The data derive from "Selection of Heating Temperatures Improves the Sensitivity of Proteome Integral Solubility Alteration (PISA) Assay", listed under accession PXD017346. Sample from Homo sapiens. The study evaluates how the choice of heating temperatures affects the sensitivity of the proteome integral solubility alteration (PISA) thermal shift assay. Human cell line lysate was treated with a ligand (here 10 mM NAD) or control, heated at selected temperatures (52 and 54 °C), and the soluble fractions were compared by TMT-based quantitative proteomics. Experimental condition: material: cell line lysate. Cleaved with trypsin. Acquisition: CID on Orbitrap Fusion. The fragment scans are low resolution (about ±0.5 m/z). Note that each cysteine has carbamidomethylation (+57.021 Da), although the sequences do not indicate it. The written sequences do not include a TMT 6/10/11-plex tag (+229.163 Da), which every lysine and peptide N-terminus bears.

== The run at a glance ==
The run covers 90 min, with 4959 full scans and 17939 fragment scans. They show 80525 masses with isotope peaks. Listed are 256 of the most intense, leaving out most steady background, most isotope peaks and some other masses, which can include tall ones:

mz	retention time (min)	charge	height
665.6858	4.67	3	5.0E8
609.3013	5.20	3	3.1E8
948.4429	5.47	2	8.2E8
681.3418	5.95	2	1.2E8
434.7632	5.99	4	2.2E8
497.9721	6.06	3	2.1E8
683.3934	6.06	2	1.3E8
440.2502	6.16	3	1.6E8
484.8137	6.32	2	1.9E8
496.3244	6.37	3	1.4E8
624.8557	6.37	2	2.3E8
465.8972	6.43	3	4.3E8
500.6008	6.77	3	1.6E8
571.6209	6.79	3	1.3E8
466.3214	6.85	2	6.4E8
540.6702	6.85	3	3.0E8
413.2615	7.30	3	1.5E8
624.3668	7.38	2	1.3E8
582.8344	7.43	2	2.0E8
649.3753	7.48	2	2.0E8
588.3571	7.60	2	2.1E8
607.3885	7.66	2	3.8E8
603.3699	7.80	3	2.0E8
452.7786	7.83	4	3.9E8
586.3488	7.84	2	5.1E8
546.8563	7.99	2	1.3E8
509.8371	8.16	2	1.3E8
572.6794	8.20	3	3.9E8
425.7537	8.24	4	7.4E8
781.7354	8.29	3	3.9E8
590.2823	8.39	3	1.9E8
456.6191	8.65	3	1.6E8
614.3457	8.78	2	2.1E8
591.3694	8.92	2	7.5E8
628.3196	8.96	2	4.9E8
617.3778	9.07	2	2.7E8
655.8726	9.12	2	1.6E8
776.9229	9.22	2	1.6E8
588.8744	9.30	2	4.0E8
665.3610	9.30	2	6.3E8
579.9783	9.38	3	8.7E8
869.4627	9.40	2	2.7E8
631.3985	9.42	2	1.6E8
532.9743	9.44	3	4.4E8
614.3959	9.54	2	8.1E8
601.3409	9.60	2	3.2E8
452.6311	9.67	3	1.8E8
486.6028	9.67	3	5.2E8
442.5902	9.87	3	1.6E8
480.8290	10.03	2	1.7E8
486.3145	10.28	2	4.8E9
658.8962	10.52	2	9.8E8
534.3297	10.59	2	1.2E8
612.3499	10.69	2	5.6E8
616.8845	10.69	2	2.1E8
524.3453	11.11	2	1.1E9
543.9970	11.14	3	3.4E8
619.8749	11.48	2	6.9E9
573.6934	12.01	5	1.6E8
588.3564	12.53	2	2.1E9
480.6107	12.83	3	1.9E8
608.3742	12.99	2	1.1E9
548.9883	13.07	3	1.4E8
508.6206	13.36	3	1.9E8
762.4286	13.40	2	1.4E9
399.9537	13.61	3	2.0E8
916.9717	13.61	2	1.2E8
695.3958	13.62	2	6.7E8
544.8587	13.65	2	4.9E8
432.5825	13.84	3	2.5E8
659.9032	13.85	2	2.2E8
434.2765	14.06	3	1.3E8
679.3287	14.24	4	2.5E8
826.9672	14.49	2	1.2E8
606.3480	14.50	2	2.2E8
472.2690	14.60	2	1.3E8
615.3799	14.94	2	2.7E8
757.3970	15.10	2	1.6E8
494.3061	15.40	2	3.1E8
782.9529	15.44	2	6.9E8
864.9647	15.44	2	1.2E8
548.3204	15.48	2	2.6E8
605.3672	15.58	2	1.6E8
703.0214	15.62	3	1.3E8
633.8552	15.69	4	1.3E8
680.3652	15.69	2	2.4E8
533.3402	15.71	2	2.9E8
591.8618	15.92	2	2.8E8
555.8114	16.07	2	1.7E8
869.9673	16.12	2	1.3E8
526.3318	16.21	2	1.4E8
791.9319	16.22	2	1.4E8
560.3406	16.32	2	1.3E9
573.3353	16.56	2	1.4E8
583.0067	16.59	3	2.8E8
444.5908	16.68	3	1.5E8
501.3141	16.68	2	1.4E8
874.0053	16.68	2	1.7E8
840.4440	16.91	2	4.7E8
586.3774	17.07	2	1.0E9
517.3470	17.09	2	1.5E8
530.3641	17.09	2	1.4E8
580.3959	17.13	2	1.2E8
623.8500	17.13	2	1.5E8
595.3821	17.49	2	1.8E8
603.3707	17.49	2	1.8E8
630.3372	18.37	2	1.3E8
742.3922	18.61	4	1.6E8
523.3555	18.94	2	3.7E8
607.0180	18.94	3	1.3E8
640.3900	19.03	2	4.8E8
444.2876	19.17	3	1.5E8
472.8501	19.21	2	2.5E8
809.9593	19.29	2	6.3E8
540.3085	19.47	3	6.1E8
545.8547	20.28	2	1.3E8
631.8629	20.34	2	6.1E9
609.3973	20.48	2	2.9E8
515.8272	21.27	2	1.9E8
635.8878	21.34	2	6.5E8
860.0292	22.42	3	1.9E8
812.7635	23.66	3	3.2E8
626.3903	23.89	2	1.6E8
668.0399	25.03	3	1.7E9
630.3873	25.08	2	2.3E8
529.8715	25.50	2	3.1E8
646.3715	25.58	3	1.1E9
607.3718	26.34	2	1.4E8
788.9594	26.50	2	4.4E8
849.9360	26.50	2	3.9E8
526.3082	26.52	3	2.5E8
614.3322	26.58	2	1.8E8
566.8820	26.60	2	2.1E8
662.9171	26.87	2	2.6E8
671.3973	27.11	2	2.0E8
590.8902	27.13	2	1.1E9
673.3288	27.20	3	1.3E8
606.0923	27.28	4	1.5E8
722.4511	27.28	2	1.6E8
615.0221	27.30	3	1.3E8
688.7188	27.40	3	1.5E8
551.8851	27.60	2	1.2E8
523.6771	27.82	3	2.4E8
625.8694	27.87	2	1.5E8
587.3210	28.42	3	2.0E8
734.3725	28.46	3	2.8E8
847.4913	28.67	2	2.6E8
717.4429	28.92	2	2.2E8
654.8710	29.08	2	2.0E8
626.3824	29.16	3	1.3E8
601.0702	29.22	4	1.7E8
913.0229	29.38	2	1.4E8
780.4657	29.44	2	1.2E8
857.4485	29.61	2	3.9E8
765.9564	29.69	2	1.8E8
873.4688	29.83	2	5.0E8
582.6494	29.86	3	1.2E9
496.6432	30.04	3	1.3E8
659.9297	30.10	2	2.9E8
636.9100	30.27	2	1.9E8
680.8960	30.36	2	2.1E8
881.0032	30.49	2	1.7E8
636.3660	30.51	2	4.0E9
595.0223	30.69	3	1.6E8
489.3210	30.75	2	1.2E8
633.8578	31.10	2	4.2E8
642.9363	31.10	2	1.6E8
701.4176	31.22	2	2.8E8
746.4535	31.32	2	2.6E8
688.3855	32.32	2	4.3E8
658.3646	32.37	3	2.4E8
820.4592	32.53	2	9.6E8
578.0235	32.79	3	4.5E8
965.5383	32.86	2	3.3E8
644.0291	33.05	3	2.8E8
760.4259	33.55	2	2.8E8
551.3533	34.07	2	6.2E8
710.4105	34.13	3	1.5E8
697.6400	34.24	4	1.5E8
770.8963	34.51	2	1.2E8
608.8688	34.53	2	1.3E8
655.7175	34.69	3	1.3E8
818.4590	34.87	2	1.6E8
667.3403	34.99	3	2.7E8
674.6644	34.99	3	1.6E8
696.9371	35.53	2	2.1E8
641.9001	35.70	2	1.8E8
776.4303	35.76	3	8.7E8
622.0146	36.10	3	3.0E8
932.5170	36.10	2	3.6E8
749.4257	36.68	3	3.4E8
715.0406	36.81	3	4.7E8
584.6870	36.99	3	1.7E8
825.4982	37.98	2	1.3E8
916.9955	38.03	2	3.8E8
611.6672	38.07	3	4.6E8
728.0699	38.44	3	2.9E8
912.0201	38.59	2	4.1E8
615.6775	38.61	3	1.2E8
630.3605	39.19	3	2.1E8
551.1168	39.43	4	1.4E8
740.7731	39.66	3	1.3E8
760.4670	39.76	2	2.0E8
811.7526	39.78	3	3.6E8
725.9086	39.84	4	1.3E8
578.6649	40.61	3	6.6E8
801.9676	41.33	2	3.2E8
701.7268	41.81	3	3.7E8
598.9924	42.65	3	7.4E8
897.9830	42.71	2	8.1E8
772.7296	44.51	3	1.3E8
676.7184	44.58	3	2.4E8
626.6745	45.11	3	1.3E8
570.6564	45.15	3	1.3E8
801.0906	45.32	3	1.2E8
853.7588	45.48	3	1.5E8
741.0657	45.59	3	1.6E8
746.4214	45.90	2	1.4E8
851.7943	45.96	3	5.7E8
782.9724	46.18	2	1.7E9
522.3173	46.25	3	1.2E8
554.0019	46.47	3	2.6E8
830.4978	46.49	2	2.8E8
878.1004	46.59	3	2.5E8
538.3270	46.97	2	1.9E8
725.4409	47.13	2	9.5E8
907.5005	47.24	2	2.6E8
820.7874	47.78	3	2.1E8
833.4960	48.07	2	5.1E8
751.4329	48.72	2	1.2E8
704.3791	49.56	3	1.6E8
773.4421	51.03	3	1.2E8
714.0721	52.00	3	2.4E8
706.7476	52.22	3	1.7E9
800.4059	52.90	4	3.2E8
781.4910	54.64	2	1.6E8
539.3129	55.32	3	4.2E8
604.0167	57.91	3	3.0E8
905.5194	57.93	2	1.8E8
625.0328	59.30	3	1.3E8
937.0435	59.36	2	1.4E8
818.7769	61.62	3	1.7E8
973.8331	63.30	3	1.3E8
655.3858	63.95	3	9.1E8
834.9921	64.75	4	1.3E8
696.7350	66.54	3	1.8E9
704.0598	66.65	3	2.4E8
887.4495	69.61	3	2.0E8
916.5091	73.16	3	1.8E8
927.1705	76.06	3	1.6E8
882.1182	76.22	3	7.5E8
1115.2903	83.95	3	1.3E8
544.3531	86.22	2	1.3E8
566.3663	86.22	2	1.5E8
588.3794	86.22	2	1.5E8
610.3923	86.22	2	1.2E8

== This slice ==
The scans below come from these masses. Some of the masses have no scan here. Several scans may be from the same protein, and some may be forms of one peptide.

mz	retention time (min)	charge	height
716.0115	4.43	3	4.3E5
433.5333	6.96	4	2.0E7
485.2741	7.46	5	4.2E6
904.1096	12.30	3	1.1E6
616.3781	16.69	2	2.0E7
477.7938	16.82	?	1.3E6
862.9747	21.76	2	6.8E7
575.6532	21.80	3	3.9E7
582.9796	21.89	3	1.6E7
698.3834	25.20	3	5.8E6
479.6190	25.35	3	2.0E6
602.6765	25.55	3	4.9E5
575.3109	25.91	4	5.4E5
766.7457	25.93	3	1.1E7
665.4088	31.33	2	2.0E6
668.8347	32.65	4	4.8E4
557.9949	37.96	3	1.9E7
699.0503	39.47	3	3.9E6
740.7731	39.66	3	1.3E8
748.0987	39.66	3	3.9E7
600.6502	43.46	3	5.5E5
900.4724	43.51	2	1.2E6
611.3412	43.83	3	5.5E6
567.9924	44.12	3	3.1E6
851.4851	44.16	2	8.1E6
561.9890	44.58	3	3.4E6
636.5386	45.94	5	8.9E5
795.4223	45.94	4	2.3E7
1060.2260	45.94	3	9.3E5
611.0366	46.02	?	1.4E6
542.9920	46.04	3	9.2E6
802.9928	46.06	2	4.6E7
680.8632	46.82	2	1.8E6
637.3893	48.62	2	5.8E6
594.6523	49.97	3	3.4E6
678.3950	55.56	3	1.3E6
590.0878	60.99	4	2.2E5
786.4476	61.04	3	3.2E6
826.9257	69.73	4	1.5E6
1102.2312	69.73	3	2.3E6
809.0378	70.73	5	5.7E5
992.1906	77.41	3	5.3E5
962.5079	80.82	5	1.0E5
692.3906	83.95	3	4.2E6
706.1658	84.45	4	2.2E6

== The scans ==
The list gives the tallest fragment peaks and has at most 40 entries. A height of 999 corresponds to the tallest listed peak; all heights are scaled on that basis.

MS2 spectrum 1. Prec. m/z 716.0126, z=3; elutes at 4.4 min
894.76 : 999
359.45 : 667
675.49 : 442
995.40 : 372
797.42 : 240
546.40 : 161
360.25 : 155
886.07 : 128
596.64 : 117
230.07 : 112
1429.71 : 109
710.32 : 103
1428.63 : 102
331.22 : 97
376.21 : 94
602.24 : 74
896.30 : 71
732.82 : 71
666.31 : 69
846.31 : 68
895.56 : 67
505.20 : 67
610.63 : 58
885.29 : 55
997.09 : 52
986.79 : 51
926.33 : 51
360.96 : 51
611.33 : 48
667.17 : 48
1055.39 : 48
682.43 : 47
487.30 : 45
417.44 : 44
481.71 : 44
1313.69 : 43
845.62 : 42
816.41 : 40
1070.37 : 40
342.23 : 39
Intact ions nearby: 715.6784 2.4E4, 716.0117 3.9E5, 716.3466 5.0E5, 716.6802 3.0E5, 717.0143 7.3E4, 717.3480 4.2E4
ID: EPPEDEEEEDGREK (99%)
Source protein: Condensin-2 complex subunit G2 (NCAPG2, Q86XI2)
Peak identities:
376.21  y1+
505.20  y2+
417.44  y5++
481.71  y6++
546.40  y7++
675.49  y9++
732.82  y10++
894.76  y13++
596.64  y13+++
682.43  b4+
926.33  b6+
1055.39  b7+
1313.69  b9+
1428.63  b10+
886.07  b13++
487.30  y2-H2O+
816.41  y5-NH3+
666.31  y9-H2O++
331.22  a1+ or y3++
797.42  b5+ or y11++
710.32  p-H2O+++
1429.71  b10+ isotope

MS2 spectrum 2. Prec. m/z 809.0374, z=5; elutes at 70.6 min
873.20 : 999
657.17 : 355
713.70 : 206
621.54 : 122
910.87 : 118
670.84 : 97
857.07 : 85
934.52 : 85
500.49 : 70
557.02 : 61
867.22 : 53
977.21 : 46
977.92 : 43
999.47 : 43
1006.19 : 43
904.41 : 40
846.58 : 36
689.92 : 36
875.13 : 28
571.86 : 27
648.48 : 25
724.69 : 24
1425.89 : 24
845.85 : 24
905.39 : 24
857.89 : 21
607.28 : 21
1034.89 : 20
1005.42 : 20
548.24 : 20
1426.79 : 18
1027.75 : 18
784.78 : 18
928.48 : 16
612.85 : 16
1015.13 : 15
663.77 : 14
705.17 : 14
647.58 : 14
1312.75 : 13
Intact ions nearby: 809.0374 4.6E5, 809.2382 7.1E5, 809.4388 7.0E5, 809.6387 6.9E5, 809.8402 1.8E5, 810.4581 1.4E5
ID: none found

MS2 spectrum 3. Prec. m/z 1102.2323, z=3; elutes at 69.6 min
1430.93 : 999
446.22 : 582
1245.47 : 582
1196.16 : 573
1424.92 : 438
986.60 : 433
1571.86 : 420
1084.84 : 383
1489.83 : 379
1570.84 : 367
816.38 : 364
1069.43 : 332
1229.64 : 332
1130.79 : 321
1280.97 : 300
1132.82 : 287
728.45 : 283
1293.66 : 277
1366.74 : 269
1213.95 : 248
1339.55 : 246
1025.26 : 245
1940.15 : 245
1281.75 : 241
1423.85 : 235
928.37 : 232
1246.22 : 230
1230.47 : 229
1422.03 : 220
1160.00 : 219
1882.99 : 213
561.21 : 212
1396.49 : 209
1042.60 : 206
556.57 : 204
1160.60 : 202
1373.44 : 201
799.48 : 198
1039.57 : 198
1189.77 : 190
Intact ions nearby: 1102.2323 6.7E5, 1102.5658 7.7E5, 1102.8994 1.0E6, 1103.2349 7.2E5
ID: VWNVAENSYVETLFGHQDAVAALDALSR (90%)
Source protein: U3 small nucleolar RNA-interacting protein 2 (RRP9, O43818)
Peak identities:
446.22  y4+
561.21  y5+
816.38  y8+
986.60  y10+
1229.64  y12+
1366.74  y13+
1423.85  y14+
1570.84  y15+
728.45  b4+
799.48  b5+
1042.60  b7+
1160.00  b18++
1245.47  b20++
1280.97  b21++
1230.47  y12+ isotope
1571.86  y15+ isotope

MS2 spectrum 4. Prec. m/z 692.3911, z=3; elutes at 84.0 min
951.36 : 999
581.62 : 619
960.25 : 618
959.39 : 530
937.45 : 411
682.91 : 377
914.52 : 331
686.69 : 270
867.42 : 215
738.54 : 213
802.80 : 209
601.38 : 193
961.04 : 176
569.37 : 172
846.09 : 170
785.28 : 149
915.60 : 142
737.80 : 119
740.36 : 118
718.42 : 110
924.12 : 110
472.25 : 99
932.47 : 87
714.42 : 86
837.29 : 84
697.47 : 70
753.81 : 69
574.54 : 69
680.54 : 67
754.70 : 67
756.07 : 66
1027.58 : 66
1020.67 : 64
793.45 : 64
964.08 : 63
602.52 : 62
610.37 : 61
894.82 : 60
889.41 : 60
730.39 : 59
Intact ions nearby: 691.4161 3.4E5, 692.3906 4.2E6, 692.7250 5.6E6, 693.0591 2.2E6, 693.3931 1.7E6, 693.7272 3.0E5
ID: unassigned

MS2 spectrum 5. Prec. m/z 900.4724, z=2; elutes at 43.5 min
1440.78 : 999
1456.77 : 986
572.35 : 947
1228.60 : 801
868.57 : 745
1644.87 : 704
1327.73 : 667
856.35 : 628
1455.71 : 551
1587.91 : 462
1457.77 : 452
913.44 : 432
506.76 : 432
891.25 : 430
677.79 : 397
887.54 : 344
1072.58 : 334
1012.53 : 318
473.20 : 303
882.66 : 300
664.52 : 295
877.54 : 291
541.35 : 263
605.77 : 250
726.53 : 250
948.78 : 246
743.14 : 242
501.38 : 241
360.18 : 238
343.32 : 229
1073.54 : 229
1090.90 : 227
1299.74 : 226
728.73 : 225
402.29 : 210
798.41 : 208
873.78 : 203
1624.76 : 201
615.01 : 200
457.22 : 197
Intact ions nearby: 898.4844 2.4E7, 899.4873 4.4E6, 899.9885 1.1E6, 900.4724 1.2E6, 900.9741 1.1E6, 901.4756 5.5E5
ID: ATVAPEDVSEVIFGH (99%)
Source protein: Acetyl-CoA acetyltransferase, cytosolic (ACAT2, Q9BWD1)
Peak identities:
360.18  y3+
473.20  y4+
887.54  y8+
1228.60  y11+
615.01  y11++
402.29  b2+
501.38  b3+
798.41  b6+
913.44  b7+
1012.53  b8+
1327.73  b11+
1440.78  b12+
1587.91  b13+
1644.87  b14+
605.77  y11-H2O++
572.35  y5+ or b4+
1299.74  y12+ or a11+
891.25  p-H2O++

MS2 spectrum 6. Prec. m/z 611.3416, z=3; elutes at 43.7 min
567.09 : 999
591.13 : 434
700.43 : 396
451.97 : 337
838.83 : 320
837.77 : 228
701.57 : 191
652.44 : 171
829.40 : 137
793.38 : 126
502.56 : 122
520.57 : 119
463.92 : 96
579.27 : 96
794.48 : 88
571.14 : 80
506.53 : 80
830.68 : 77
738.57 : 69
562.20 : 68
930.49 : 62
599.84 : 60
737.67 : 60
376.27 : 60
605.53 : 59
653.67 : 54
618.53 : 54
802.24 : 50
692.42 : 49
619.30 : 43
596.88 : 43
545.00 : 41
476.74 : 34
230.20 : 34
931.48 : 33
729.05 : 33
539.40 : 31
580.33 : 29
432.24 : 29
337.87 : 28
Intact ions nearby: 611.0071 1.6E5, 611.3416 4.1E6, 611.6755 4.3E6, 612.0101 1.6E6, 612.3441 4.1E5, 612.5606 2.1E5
ID: ELLDTELDLYK with a sodium ion in place of a proton (+21.982 Da); the site is not settled (90%)
Source protein: RNA-binding protein 26 (RBM26, Q5T8P6)
Peak identities:
376.27  y1+
539.40  y2+
652.44  y3+
451.97  y5++
567.09  y7++
737.67  y10++
700.43  b4+
930.49  b6+
591.13  b8++
605.53  p-H2O+++
701.57  b4+ isotope
931.48  b6+ isotope

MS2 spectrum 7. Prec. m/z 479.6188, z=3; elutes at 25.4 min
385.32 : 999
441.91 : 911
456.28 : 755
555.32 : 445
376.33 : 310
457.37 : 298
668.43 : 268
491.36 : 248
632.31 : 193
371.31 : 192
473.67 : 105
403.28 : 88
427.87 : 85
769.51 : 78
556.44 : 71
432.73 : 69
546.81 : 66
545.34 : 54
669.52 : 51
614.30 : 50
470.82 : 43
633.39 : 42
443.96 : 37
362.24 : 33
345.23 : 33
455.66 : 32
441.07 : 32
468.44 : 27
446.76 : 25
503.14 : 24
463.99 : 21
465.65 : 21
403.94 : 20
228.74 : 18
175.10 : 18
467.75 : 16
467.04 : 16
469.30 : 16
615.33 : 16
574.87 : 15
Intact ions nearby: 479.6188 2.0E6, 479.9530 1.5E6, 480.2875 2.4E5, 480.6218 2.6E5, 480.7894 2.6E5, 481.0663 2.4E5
ID: DSLSHLVPALR (99%)
Source protein: Integrator complex subunit 4 (INTS4, Q96HW7)
Peak identities:
175.10  y1+
456.28  y4+
555.32  y5+
668.43  y6+
403.28  y7++
446.76  y8++
546.81  y10++
345.23  b1+
545.34  b3+
632.31  b4+
769.51  b5+
385.32  b5++
441.91  b6++
491.36  b7++
614.30  b4-H2O+
376.33  b5-H2O++
432.73  b6-H2O++
473.67  p-H2O+++
457.37  y4+ isotope
556.44  y5+ isotope
615.33  b4-H2O+ isotope
633.39  b4+ isotope
669.52  y6+ isotope

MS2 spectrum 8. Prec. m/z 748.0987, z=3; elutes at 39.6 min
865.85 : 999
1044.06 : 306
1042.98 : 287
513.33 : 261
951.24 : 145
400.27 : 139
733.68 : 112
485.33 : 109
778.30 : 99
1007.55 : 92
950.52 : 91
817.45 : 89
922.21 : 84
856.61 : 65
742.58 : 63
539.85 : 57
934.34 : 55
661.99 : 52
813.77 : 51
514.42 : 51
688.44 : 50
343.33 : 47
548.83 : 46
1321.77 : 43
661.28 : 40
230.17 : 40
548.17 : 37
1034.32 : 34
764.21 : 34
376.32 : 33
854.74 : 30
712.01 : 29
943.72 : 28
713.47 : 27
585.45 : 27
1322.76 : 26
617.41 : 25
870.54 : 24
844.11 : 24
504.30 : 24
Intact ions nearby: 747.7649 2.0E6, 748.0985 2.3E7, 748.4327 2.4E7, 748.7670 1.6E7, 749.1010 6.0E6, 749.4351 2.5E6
ID: LGLPPLTPEQQEALQK, carrying a sodium ion in place of a proton (+21.982 Da) at an undetermined site (90%)
Source protein: Poly(U)-binding-splicing factor PUF60 (PUF60, Q9UHX1)
Peak identities:
376.32  y1+
504.30  y2+
617.41  y3+
688.44  y4+
817.45  y5+
1321.77  y9+
661.28  y9++
712.01  y10++
865.85  y13++
922.21  y14++
950.52  y15++
343.33  b1+
400.27  b2+
513.33  b3+
585.45  b9++
713.47  b11++
778.30  b12++
856.61  y13-H2O++
485.33  a3+
514.42  b3+ isotope
1322.76  y9+ isotope

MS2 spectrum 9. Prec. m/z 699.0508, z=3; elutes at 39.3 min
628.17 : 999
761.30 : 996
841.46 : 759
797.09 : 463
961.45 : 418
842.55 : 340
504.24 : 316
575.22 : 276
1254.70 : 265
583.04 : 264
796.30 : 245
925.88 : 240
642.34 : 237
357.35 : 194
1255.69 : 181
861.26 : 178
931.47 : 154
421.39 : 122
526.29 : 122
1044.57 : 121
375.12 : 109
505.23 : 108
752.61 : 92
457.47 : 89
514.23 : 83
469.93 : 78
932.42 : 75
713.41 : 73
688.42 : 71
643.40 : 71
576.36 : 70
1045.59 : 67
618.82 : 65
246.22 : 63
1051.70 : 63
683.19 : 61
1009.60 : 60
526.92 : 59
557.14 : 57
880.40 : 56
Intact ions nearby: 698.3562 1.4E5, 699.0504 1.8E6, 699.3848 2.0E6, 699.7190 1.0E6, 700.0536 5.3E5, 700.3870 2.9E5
ID: NIGQAQPIIDQLAEEAR (99%)
Source protein: Poly(U)-binding-splicing factor PUF60 (PUF60, Q9UHX1)
Peak identities:
246.22  y2+
375.12  y3+
504.24  y4+
575.22  y5+
688.42  y6+
931.47  y8+
1044.57  y9+
1254.70  y11+
628.17  y11++
642.34  b4+
713.41  b5+
357.35  b5++
841.46  b6+
421.39  b6++
469.93  b7++
1051.70  b8+
526.29  b8++
583.04  b9++
761.30  b12++
796.30  b13++
861.26  b14++
925.88  b15++
961.45  b16++
618.82  y11-H2O++
457.47  y8-H2O++ or b2+
505.23  y4+ isotope
576.36  y5+ isotope
643.40  b4+ isotope
842.55  b6+ isotope
932.42  y8+ isotope
1045.59  y9+ isotope
1255.69  y11+ isotope

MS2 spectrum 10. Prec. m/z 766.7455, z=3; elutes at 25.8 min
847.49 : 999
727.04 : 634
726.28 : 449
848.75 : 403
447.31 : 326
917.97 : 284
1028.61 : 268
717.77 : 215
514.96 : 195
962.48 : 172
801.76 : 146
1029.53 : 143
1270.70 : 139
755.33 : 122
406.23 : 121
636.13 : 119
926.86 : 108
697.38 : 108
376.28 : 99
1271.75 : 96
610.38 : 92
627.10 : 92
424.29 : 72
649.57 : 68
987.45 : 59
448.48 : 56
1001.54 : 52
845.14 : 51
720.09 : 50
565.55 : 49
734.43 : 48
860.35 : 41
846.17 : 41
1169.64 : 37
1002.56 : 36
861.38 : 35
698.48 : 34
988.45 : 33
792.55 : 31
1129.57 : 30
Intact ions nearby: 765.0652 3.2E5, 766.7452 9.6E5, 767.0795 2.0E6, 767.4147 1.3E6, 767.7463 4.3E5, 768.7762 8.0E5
ID: MTNTGLPGPATPAYSYAK (99%)
Source protein: CTTNBP2 N-terminal-like protein (CTTNBP2NL, Q9P2B4)
Peak identities:
376.28  y1+
447.31  y2+
610.38  y3+
697.38  y4+
860.35  y5+
1028.61  y7+
514.96  y7++
1129.57  y8+
565.55  y8++
649.57  y10++
726.28  y12++
734.43  b5+
847.49  b6+
1001.54  b8+
1169.64  b10+
1270.70  b11+
636.13  b11++
720.09  b13++
801.76  b14++
845.14  b15++
926.86  b16++
962.48  b17++
627.10  b11-H2O++
792.55  b14-H2O++
448.48  y2+ isotope
698.48  y4+ isotope
1002.56  b8+ isotope
1029.53  y7+ isotope
1271.75  b11+ isotope

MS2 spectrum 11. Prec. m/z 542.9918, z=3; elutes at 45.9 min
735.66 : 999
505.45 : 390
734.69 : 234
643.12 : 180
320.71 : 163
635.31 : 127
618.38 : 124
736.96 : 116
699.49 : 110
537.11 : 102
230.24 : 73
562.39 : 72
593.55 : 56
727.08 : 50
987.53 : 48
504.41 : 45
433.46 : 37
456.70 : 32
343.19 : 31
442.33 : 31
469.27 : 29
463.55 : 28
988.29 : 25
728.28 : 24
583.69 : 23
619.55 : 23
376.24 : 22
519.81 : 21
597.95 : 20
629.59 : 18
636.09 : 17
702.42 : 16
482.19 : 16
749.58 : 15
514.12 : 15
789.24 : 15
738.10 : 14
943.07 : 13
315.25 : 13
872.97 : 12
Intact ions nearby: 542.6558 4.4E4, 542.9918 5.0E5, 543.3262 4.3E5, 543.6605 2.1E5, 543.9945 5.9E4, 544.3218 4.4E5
ID: LVFLGLDNAGK and a sodium ion in place of a proton (+21.982 Da), position not fixed by the fragments (90%)
Source protein: Small COPII coat GTPase SAR1A (SAR1A, Q9NR31) (or a close relative)
Peak identities:
376.24  y1+
433.46  y2+
504.41  y3+
618.38  y4+
463.55  y7++
519.81  y8++
593.55  y9++
643.12  y10++
343.19  b1+
442.33  b2+
505.45  b7++
562.39  b8++
597.95  b9++
537.11  p-H2O+++
619.55  y4+ isotope

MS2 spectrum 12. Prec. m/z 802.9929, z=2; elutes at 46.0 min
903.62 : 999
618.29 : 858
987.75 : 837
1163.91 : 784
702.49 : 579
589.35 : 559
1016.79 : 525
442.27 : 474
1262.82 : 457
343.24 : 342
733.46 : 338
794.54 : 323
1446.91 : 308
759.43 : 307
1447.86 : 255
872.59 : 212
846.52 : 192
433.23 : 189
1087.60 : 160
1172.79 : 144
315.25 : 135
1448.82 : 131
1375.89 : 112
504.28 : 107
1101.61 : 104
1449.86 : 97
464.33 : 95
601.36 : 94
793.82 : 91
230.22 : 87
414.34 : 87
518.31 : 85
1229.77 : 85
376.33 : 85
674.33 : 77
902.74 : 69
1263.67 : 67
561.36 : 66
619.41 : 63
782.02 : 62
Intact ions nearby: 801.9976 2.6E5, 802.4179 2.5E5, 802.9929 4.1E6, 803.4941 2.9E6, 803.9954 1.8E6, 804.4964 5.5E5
Compared with scan 11, this peptide measures about 21.98 Da lighter. The peaks in common include scan 11's b1+, b2+, y1+, y2+, y3+ and y4+.
ID: LVFLGLDNAGK (99%)
Source protein: Small COPII coat GTPase SAR1A (SAR1A, Q9NR31) (or a close relative)
Peak identities:
376.33  y1+
433.23  y2+
504.28  y3+
618.29  y4+
733.46  y5+
846.52  y6+
903.62  y7+
1016.79  y8+
1163.91  y9+
1262.82  y10+
343.24  b1+
442.27  b2+
589.35  b3+
702.49  b4+
759.43  b5+
872.59  b6+
987.75  b7+
1101.61  b8+
1172.79  b9+
1229.77  b10+
601.36  y4-NH3+
315.25  a1+
414.34  a2+
561.36  a3+
674.33  a4+
793.82  p-H2O++
619.41  y4+ isotope
1263.67  y10+ isotope

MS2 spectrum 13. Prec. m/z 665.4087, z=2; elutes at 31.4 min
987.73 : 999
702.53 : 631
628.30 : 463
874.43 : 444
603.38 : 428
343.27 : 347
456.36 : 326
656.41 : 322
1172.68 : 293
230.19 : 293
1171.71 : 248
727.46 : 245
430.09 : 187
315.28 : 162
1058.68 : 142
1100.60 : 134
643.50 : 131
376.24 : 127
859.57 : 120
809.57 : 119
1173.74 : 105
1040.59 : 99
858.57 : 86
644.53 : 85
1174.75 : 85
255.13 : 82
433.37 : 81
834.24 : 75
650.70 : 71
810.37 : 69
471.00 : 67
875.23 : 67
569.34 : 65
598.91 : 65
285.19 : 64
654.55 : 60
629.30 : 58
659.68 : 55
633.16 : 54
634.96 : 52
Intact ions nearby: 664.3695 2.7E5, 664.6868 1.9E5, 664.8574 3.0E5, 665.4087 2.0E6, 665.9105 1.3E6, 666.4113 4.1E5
ID: ILFVPTSAPR (99%)
Source protein: Endoplasmin (HSP90B1, P14625)
Peak identities:
430.09  y4+
628.30  y6+
727.46  y7+
874.43  y8+
456.36  b2+
603.38  b3+
702.53  b4+
1058.68  b8+
255.13  y2-NH3+
1040.59  b8-H2O+
315.28  a1+
343.27  y3+ or b1+
987.73  y9+ or b7+
656.41  p-H2O++
629.30  y6+ isotope

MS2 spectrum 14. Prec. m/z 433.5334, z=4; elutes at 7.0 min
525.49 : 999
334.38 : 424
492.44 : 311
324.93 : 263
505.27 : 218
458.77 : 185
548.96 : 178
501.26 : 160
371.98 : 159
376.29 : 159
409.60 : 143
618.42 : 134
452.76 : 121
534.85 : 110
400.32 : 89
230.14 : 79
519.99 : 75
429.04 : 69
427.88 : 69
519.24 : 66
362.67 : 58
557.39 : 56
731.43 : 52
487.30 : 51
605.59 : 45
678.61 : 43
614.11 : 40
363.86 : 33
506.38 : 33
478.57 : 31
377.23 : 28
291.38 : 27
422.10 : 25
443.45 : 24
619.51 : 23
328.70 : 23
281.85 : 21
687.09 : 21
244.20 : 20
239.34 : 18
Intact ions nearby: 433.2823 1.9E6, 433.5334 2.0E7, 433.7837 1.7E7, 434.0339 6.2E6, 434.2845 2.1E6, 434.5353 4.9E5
ID: ERQKLLEK (55%) / RKQEILEK (30%)
The fragments do not clearly separate these candidates.
Peak identities under the best match:
376.29  y1+
505.27  y2+
618.42  y3+
731.43  y4+
687.09  y7++
501.26  b4++
334.38  b4+++
557.39  b5++
371.98  b5+++
614.11  b6++
409.60  b6+++
377.23  y1+ isotope
506.38  y2+ isotope
619.51  y3+ isotope

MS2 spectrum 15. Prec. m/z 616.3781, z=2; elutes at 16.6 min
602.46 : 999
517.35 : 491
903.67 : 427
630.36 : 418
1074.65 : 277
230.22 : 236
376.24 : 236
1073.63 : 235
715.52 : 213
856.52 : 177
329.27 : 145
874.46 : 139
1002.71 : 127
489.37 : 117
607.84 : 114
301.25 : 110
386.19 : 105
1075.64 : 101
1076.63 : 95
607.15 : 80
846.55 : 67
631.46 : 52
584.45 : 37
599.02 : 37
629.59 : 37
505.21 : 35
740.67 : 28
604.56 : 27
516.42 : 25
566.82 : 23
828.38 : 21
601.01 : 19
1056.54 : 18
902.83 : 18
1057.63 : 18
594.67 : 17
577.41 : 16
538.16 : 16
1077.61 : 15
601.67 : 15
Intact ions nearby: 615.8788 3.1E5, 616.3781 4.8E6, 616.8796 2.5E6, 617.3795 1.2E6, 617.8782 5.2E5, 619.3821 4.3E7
ID: VGMLPEK (99%)
Source protein: Destrin (DSTN, P60981)
Peak identities:
376.24  y1+
602.46  y3+
715.52  y4+
846.55  y5+
903.67  y6+
329.27  b1+
386.19  b2+
517.35  b3+
630.36  b4+
856.52  b6+
584.45  y3-H2O+
301.25  a1+
489.37  a3+
631.46  b4+ isotope

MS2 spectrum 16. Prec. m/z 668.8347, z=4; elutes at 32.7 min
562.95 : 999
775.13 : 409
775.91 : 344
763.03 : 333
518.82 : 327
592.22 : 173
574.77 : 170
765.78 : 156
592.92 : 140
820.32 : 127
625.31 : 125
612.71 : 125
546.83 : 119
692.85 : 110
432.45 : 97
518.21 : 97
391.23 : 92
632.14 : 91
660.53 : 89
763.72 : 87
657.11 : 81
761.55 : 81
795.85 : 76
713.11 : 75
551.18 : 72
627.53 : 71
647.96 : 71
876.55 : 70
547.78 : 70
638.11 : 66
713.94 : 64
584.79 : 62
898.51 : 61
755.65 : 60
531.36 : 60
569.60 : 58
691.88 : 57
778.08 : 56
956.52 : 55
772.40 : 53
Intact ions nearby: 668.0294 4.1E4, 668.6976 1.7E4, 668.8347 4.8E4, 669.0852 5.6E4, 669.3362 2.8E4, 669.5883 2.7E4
ID: LQELNAHIVVSDPEDITDCPR, carrying a sodium ion in place of a proton (+21.982 Da) at an undetermined site (90%)
Source protein: Serine/threonine-protein kinase N2 (PKN2, Q16513)
Peak identities:
761.55  y6+
562.95  y9++
763.03  y13++
592.22  y15+++
898.51  b6+
518.21  b7++
574.77  b8++
775.13  b12++
956.52  b15++
765.78  b12-H2O++

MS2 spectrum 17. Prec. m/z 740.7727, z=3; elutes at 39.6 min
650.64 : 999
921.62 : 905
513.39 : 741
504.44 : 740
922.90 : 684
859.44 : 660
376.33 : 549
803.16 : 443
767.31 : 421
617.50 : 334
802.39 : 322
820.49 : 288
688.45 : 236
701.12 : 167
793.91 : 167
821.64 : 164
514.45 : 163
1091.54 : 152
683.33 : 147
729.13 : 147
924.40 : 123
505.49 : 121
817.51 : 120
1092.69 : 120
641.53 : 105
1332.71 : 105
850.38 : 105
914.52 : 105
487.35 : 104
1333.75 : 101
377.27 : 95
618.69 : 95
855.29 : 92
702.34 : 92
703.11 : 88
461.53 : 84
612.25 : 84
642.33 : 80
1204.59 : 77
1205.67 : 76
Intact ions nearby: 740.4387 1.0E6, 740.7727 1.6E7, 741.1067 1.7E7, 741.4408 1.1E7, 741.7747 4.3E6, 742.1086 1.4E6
Against scan 8, this peptide measures about 21.98 Da lighter. Shared peaks include that scan's b3+, y1+, y2+, y3+, y4+ and y5+. Moved by the same mass, divided by the ion's charge: that scan's b12++ to 767.31, y9++ to 650.64, y10++ to 701.12.
ID: LGLPPLTPEQQEALQK (99%)
Source protein: Poly(U)-binding-splicing factor PUF60 (PUF60, Q9UHX1)
Peak identities:
376.33  y1+
504.44  y2+
617.50  y3+
688.45  y4+
817.51  y5+
650.64  y9++
701.12  y10++
513.39  b3+
820.49  b6+
921.62  b7+
461.53  b7++
767.31  b12++
802.39  b13++
859.44  b14++
922.90  b15++
487.35  y2-NH3+
641.53  y9-H2O++
377.27  y1+ isotope
505.49  y2+ isotope
514.45  b3+ isotope
618.69  y3+ isotope
821.64  b6+ isotope

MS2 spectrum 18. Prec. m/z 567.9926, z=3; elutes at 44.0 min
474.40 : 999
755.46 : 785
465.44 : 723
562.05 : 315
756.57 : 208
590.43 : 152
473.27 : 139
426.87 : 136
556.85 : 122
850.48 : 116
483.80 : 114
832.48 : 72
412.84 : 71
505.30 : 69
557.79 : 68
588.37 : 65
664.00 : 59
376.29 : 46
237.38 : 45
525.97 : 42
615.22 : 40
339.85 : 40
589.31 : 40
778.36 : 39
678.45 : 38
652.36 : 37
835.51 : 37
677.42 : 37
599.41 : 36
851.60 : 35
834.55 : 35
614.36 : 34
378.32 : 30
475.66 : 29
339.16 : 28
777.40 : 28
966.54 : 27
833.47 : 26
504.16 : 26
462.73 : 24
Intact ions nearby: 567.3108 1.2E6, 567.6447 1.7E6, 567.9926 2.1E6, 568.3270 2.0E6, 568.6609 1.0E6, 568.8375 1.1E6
ID: ELPWPPTFEK (99%)
Source protein: Dipeptidyl peptidase 3 (DPP3, Q9NY33)
Peak identities:
376.29  y1+
505.30  y2+
652.36  y3+
850.48  y5+
474.40  y6++
755.46  b4+
426.87  b5++
525.97  b7++
599.41  b8++
832.48  y5-H2O+
465.44  y6-H2O++
834.55  b5-H2O+
590.43  b8-H2O++
562.05  p-H2O+++
756.57  b4+ isotope
851.60  y5+ isotope

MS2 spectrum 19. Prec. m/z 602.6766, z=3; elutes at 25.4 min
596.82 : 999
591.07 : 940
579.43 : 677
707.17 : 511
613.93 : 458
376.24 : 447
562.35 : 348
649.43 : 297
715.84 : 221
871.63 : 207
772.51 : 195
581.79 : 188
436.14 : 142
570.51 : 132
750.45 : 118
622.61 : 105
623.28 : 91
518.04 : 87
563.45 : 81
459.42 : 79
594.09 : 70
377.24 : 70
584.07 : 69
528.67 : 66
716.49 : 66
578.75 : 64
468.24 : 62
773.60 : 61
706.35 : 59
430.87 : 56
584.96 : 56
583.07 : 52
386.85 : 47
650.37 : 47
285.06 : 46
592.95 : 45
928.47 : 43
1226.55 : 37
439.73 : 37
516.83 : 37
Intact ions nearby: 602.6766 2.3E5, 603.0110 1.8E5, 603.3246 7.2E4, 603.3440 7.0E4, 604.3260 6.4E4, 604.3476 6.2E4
ID: LDNTVVGQTSWK (99%)
Source protein: Serine/threonine-protein kinase N2 (PKN2, Q16513) (or a close relative)
Peak identities:
376.24  y1+
562.35  y2+
649.43  y3+
750.45  y4+
439.73  y5++
468.24  y6++
518.04  y7++
772.51  b5+
871.63  b6+
436.14  b6++
928.47  b7+
579.43  b9++
622.61  b10++
715.84  b11++
459.42  y6-H2O++
570.51  b9-H2O++
613.93  b10-H2O++
707.17  b11-H2O++
596.82  p-H2O+++
377.24  y1+ isotope
563.45  y2+ isotope
650.37  y3+ isotope
773.60  b5+ isotope

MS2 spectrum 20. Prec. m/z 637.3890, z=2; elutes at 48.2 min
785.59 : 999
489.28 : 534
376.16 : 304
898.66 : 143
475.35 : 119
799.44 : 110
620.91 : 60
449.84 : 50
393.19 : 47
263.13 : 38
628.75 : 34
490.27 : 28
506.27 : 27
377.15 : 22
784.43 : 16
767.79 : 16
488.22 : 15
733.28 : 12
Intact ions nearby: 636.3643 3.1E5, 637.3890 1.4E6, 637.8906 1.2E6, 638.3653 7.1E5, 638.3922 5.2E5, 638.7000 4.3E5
ID: M[+15.9949]IHGTIK (65%)
Source protein: Condensin-2 complex subunit G2 (NCAPG2, Q86XI2), if the peptide is right
Peak identities:
376.16  y1+
489.28  y2+
784.43  y5+
377.15  b1+
490.27  b2+

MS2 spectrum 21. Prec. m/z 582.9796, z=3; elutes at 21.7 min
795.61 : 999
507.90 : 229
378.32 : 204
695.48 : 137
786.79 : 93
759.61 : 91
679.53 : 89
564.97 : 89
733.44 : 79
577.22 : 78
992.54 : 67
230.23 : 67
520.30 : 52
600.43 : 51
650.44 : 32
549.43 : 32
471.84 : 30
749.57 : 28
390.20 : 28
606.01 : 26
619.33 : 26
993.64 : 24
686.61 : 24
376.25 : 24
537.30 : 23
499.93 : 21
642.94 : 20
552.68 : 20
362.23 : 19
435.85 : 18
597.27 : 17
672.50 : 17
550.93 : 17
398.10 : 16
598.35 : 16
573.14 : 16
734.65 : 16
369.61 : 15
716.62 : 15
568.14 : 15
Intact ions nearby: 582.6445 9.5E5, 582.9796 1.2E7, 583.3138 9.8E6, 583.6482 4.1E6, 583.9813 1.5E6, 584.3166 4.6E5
ID: CFIVGADNVGSK + a sodium ion in place of a proton (+21.982 Da) (site open) (90%)
Source protein: Large ribosomal subunit protein uL10 (RPLP0, P05388) (or a close relative)
Peak identities:
376.25  y1+
520.30  y3+
619.33  y4+
733.44  y5+
499.93  y8++
549.43  y9++
606.01  y10++
679.53  y11++
390.20  b1+
537.30  b2+
650.44  b3+
749.57  b4+
507.90  b7++
564.97  b8++
642.94  b10++
686.61  b11++
577.22  p-H2O+++

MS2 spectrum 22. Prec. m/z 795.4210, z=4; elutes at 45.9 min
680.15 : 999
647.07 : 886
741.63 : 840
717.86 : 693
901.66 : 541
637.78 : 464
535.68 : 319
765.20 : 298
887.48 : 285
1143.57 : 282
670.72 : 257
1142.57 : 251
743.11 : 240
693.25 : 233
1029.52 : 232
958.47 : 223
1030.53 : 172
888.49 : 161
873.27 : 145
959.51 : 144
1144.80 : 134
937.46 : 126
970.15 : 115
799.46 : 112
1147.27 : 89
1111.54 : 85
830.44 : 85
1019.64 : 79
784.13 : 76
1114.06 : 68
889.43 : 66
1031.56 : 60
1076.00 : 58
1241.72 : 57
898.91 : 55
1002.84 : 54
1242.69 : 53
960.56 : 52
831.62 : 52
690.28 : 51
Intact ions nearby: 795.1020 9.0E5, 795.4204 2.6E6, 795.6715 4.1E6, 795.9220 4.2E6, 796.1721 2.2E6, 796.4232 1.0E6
ID: RATVAPEDVSEVIFGHVLAAGCGQNPVR (90%)
Source protein: Acetyl-CoA acetyltransferase, cytosolic (ACAT2, Q9BWD1)
Peak identities:
830.44  y7+
887.48  y8+
958.47  y9+
1029.52  y10+
1142.57  y11+
1241.72  y12+
535.68  b8++
647.07  b16+++
680.15  b17+++
1111.54  b19++
831.62  y7+ isotope
888.49  y8+ isotope
959.51  y9+ isotope
1030.53  y10+ isotope
1242.69  y12+ isotope

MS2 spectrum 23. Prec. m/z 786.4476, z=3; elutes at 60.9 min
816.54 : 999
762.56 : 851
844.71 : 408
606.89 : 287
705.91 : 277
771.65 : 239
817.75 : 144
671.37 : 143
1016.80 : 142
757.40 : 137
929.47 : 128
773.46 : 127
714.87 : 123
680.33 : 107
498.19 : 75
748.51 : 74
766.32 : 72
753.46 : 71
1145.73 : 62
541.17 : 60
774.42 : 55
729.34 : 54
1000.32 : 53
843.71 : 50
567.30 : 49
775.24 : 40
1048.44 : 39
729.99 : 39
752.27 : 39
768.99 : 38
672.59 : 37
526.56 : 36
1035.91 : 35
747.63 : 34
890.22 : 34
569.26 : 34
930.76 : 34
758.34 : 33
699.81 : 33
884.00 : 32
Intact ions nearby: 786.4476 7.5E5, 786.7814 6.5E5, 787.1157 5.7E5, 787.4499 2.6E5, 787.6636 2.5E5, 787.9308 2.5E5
ID: SITEIAPTGIESLPVNFALR (90%)
Source protein: Tripartite motif-containing protein 59 (TRIM59, Q8IWR1) (or a close relative)
Peak identities:
816.54  y7+
929.47  y8+
1016.80  y9+
1145.73  y10+
757.40  y14++
773.46  b5+
844.71  b6+
606.89  b10++
671.37  b11++
714.87  b12++
771.65  b13++
1000.32  b17++
705.91  b12-H2O++
762.56  b13-H2O++
774.42  b5+ isotope

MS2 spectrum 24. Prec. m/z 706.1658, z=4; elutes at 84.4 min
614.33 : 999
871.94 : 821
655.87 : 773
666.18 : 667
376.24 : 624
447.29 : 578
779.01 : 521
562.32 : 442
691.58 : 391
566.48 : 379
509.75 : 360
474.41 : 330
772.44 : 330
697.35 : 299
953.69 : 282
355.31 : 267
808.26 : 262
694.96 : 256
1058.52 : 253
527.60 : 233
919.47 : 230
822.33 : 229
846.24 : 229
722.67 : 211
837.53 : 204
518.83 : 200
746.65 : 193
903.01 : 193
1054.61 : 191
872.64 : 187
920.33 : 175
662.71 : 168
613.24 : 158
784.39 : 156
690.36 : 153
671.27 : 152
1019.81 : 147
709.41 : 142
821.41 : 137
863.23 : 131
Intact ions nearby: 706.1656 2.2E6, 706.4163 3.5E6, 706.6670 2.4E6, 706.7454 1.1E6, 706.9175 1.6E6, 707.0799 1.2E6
ID: ELQALYALQALVVTLEQPPNLLR (90%)
Source protein: Eukaryotic translation initiation factor 4 gamma 1 (EIF4G1, Q04637)
Peak identities:
709.41  y6+
355.31  y6++
837.53  y7+
690.36  y12++
746.65  y13++
846.24  y15++
903.01  y16++
1019.81  y18++
671.27  b4+
784.39  b5+
722.67  b11++
772.44  b12++
821.41  b13++
871.94  b14++
863.23  b14-H2O++
919.47  a6+ or b15-H2O++

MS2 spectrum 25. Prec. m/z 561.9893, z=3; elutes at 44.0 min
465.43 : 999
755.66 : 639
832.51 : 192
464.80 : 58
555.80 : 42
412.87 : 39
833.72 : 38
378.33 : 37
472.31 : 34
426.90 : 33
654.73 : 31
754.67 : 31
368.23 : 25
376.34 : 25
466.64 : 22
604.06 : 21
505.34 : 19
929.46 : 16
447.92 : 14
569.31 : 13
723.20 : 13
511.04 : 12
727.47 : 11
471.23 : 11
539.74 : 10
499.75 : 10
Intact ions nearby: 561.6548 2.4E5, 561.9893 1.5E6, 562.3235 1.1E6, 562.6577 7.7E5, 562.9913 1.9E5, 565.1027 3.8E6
Relative to scan 18, this peptide measures about 18.01 Da lighter. The peaks in common include scan 18's b5++, y1+ and y2+. Shifted by that mass, divided by the ion's charge: scan 18's y5+ to 832.51, y6++ to 465.43.
ID: ELPWPPT[-18.0106]FEK (85%)
Source protein: Dipeptidyl peptidase 3 (DPP3, Q9NY33)
Peak identities:
376.34  y1+
505.34  y2+
368.23  y4++
832.51  y5+
465.43  y6++
472.31  b2+
426.90  b5++

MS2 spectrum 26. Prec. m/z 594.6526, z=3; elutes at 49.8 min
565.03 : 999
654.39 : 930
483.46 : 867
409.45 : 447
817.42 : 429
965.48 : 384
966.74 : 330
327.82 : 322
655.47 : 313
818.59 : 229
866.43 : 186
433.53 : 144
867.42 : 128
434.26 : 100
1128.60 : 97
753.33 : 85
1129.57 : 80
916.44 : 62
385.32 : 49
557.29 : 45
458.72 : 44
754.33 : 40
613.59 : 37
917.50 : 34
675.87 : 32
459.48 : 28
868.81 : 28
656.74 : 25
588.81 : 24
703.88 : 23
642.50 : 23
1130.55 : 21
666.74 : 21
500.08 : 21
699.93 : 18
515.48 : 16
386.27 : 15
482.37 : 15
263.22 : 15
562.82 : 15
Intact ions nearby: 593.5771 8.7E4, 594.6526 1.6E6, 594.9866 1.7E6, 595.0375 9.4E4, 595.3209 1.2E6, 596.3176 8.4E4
ID: FGGDFLVYPGDPLR (99%)
Source protein: tRNA-splicing endonuclease subunit Sen34 (TSEN34, Q9BSV6)
Peak identities:
385.32  y3+
557.29  y5+
654.39  y6+
327.82  y6++
817.42  y7+
409.45  y7++
916.44  y8+
458.72  y8++
434.26  b2+
753.33  b5+
866.43  b6+
965.48  b7+
483.46  b7++
1128.60  b8+
565.03  b8++
613.59  b9++
386.27  y3+ isotope
655.47  y6+ isotope
754.33  b5+ isotope
818.59  y7+ isotope
867.42  b6+ isotope
917.50  y8+ isotope
1129.57  b8+ isotope

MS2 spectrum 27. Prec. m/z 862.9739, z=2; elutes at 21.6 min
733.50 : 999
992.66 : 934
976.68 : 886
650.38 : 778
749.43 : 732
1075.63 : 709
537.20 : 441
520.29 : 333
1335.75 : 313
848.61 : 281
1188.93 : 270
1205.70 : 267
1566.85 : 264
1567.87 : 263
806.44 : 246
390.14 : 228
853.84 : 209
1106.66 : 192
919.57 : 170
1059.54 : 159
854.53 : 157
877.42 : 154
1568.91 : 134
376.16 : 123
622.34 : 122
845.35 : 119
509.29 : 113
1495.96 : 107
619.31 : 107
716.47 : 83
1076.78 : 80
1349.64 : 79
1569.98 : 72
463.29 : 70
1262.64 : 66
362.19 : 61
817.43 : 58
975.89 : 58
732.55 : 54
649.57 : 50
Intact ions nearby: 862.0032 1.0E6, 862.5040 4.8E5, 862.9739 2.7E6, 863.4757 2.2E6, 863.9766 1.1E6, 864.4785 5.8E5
Compared with scan 21, the neutral mass is about 21.98 Da lighter. The peaks in common include that scan's b1+, b2+, b3+, b4+, y1+, y3+, y4+ and y5+.
ID: CFIVGADNVGSK (99%)
Source protein: Large ribosomal subunit protein uL10 (RPLP0, P05388) (or a close relative)
Peak identities:
376.16  y1+
463.29  y2+
520.29  y3+
619.31  y4+
733.50  y5+
848.61  y6+
919.57  y7+
976.68  y8+
1075.63  y9+
1188.93  y10+
1335.75  y11+
390.14  b1+
537.20  b2+
650.38  b3+
749.43  b4+
806.44  b5+
877.42  b6+
992.66  b7+
1106.66  b8+
1205.70  b9+
1262.64  b10+
1349.64  b11+
716.47  y5-NH3+
732.55  b4-NH3+
362.19  a1+
509.29  a2+
622.34  a3+
853.84  p-H2O++
1076.78  y9+ isotope

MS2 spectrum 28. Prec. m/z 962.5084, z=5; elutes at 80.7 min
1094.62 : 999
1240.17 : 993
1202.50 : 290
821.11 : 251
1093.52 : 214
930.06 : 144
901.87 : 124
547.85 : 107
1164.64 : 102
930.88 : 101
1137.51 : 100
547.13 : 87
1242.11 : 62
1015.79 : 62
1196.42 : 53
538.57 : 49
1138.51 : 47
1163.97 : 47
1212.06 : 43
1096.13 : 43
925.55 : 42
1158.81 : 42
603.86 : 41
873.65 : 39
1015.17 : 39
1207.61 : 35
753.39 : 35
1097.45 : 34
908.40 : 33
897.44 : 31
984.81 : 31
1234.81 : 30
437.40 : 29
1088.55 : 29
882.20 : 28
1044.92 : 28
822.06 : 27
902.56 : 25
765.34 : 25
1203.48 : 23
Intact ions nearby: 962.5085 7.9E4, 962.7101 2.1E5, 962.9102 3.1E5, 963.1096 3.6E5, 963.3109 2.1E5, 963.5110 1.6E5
ID: VPGINPSFVFLQLYHSPFFGDESNKPILLPNESQSFER (90%)
Source protein: Tuberin (TSC2, P49815)
Peak identities:
753.39  y6+
1093.52  y9+
547.13  y9++
603.86  y10++
1094.62  y26+++
1015.17  b16++
1137.51  b18++

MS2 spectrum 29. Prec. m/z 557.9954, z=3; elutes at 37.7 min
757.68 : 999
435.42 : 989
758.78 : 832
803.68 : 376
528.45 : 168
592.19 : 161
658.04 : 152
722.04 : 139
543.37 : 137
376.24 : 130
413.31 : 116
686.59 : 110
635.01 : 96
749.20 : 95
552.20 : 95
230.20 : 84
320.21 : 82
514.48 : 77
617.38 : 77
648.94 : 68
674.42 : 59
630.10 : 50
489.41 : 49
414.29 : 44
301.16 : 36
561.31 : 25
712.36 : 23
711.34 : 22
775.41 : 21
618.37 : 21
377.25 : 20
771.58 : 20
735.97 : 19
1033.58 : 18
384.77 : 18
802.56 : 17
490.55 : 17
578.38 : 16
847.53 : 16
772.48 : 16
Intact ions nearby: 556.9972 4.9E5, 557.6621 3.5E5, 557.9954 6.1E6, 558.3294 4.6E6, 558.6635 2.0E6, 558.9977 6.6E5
ID: ALFLETEQLK + a sodium ion in place of a proton (+21.982 Da) (site open) (90%)
Source protein: CD166 antigen (ALCAM, Q13740)
Peak identities:
376.24  y1+
489.41  y2+
617.38  y3+
435.42  y5++
630.10  y8++
686.59  y9++
301.16  b1+
414.29  b2+
561.31  b3+
674.42  b4+
528.45  b7++
592.19  b8++
648.94  b9++
543.37  b3-H2O+
552.20  p-H2O+++
377.25  y1+ isotope
490.55  y2+ isotope
618.37  y3+ isotope

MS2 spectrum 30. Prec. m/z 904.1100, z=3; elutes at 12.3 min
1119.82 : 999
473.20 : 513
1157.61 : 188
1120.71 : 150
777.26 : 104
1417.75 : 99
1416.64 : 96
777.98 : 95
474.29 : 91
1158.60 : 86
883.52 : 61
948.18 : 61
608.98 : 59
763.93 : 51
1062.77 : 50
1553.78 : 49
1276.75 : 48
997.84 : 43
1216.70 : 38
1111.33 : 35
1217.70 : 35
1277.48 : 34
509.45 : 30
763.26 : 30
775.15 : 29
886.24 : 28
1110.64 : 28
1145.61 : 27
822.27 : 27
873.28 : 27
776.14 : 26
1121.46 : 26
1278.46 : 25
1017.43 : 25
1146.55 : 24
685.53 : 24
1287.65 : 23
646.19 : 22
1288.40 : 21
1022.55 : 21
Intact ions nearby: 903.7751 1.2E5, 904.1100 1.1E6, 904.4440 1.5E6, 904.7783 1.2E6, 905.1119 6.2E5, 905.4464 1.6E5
ID: EESAEELQAAEHPDEVEDPK (99%)
Source protein: Small acidic protein (SMAP, O00193)
Peak identities:
473.20  y2+
1157.61  y8+
1017.43  b7+
1145.61  b8+
1216.70  b9+
1287.65  b10+
1416.64  b11+
1553.78  b12+
777.26  b12++
883.52  b14++
948.18  b15++
1119.82  b18++
1276.75  y9-H2O+
1110.64  b18-H2O++
474.29  y2+ isotope
1146.55  b8+ isotope
1158.60  y8+ isotope
1217.70  b9+ isotope
1417.75  b11+ isotope

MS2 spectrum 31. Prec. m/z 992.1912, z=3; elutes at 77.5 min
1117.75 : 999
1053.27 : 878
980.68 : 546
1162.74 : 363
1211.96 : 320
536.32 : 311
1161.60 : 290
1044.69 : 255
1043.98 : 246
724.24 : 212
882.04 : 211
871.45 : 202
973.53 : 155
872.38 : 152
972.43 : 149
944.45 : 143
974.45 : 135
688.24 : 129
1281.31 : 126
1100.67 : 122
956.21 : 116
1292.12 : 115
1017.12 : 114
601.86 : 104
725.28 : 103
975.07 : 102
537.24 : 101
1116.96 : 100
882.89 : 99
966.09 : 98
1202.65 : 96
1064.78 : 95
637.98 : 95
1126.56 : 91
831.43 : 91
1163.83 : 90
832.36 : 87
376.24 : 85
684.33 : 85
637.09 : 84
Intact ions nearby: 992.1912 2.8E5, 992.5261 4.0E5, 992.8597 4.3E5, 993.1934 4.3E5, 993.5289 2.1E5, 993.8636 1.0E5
ID: AVNVAFLGCPGFAEVLQTFSTCK (99%)
Source protein: D-2-hydroxyglutarate dehydrogenase, mitochondrial (D2HGDH, Q8N465)
Peak identities:
376.24  y1+
536.32  y2+
724.24  y4+
871.45  y5+
972.43  y6+
1100.67  y7+
684.33  b5+
831.43  b6+
944.45  b7+
1161.60  b9+
1126.56  b19++
537.24  y2+ isotope
725.28  y4+ isotope

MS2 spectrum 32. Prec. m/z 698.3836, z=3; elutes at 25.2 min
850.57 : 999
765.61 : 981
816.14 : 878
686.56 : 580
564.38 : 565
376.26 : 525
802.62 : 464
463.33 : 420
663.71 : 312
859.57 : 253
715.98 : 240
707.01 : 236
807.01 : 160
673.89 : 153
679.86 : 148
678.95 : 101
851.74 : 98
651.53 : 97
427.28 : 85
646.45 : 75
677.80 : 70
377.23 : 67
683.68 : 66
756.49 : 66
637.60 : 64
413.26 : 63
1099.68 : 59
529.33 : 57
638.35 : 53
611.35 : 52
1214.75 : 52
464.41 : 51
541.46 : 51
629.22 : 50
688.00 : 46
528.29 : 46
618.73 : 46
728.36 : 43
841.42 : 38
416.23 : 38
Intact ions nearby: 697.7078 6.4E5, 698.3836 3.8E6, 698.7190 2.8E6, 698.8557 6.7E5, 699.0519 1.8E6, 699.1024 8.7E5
ID: SVLGSEPSLDSEVTSK (99%)
Source protein: Dipeptidyl peptidase 3 (DPP3, Q9NY33)
Peak identities:
376.26  y1+
463.33  y2+
564.38  y3+
663.71  y4+
416.23  b2+
529.33  b3+
802.62  b6+
1099.68  b9+
1214.75  b10+
651.53  b11++
715.98  b12++
765.61  b13++
816.14  b14++
859.57  b15++
637.60  y10-H2O++
541.46  b9-H2O++
707.01  b12-H2O++
756.49  b13-H2O++
807.01  b14-H2O++
850.57  b15-H2O++
377.23  y1+ isotope
464.41  y2+ isotope

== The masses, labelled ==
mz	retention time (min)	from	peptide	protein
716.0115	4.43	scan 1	EPPEDEEEEDGREK	NCAPG2
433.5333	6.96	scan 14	ERQKLLEK (uncertain)	-
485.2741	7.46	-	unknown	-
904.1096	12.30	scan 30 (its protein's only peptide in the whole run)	EESAEELQAAEHPDEVEDPK	SMAP (rests on one peptide)
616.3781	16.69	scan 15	VGMLPEK	DSTN
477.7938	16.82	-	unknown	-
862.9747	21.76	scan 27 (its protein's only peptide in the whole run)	CFIVGADNVGSK	RPLP0 (or a close relative) (rests on one peptide)
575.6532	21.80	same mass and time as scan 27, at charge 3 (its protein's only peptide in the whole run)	CFIVGADNVGSK	RPLP0 (or a close relative) (rests on one peptide)
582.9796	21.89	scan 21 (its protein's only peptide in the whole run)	CFIVGADNVGSK, carrying a sodium ion in place of a proton (+21.982 Da) at an undetermined site	RPLP0 (or a close relative) (rests on one peptide)
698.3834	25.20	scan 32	SVLGSEPSLDSEVTSK	DPP3
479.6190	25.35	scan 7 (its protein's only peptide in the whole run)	DSLSHLVPALR	INTS4 (rests on one peptide)
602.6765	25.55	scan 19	LDNTVVGQTSWK	PKN2 (or a close relative)
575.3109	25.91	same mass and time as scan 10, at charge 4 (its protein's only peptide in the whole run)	MTNTGLPGPATPAYSYAK	CTTNBP2NL (rests on one peptide)
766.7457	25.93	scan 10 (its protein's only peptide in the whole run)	MTNTGLPGPATPAYSYAK	CTTNBP2NL (rests on one peptide)
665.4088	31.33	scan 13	ILFVPTSAPR	HSP90B1
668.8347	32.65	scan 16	LQELNAHIVVSDPEDITDCPR, carrying a sodium ion in place of a proton (+21.982 Da) at an undetermined site	PKN2
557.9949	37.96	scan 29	ALFLETEQLK with a sodium ion in place of a proton (+21.982 Da); the site is not settled	ALCAM
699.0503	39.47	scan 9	NIGQAQPIIDQLAEEAR	PUF60
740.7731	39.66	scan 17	LGLPPLTPEQQEALQK	PUF60
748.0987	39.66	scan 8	LGLPPLTPEQQEALQK with a sodium ion in place of a proton (+21.982 Da) (unlocalised)	PUF60
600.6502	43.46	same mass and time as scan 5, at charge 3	ATVAPEDVSEVIFGH	ACAT2
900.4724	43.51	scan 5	ATVAPEDVSEVIFGH	ACAT2
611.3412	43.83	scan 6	ELLDTELDLYK, carrying a sodium ion in place of a proton (+21.982 Da) at an undetermined site	RBM26
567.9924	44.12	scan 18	ELPWPPTFEK	DPP3
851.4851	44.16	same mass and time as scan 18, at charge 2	ELPWPPTFEK	DPP3
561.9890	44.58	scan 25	ELPWPPT[-18.0106]FEK	DPP3
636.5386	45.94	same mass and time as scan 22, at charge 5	RATVAPEDVSEVIFGHVLAAGCGQNPVR	ACAT2
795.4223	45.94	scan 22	RATVAPEDVSEVIFGHVLAAGCGQNPVR	ACAT2
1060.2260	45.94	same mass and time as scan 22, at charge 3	RATVAPEDVSEVIFGHVLAAGCGQNPVR	ACAT2
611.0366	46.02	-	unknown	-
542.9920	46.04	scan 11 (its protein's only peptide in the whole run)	LVFLGLDNAGK with a sodium ion in place of a proton (+21.982 Da); the site is not settled	SAR1A (or a close relative) (rests on one peptide)
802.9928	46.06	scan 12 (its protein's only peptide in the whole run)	LVFLGLDNAGK	SAR1A (or a close relative) (rests on one peptide)
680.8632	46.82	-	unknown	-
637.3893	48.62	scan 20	M[+15.9949]IHGTIK (uncertain)	NCAPG2, if the peptide is right
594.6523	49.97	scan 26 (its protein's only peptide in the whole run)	FGGDFLVYPGDPLR	TSEN34 (rests on one peptide)
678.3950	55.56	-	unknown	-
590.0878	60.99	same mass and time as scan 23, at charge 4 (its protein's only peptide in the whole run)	SITEIAPTGIESLPVNFALR	TRIM59 (or a close relative) (rests on one peptide)
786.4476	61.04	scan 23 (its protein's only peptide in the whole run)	SITEIAPTGIESLPVNFALR	TRIM59 (or a close relative) (rests on one peptide)
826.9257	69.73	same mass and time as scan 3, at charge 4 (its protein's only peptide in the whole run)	VWNVAENSYVETLFGHQDAVAALDALSR	RRP9 (rests on one peptide)
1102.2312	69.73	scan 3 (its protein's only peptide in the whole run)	VWNVAENSYVETLFGHQDAVAALDALSR	RRP9 (rests on one peptide)
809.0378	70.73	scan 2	unknown	-
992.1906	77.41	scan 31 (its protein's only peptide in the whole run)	AVNVAFLGCPGFAEVLQTFSTCK	D2HGDH (rests on one peptide)
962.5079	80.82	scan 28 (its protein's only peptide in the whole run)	VPGINPSFVFLQLYHSPFFGDESNKPILLPNESQSFER	TSC2 (rests on one peptide)
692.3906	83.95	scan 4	unknown	-
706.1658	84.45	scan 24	ELQALYALQALVVTLEQPPNLLR	EIF4G1

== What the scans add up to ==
- Scans 5 and 22: 2 peptides of Acetyl-CoA acetyltransferase, cytosolic (ACAT2, Q9BWD1). These scans cover residues 44-71 of its 397 residues.
- Scans 8, 9 and 17: 2 peptides of Poly(U)-binding-splicing factor PUF60 (PUF60, Q9UHX1). These scans cover residues 54-69 and 207-223 of its 559 residues.
- Scans 16 and 19: 2 peptides of Serine/threonine-protein kinase N2 (PKN2, Q16513). These scans cover residues 100-120 and 399-410 of its 984 residues. 1 of the peptides could also come from a close relative.
- Scans 18, 25 and 32: 2 peptides of Dipeptidyl peptidase 3 (DPP3, Q9NY33). These scans cover residues 218-233 and 356-365 of its 737 residues.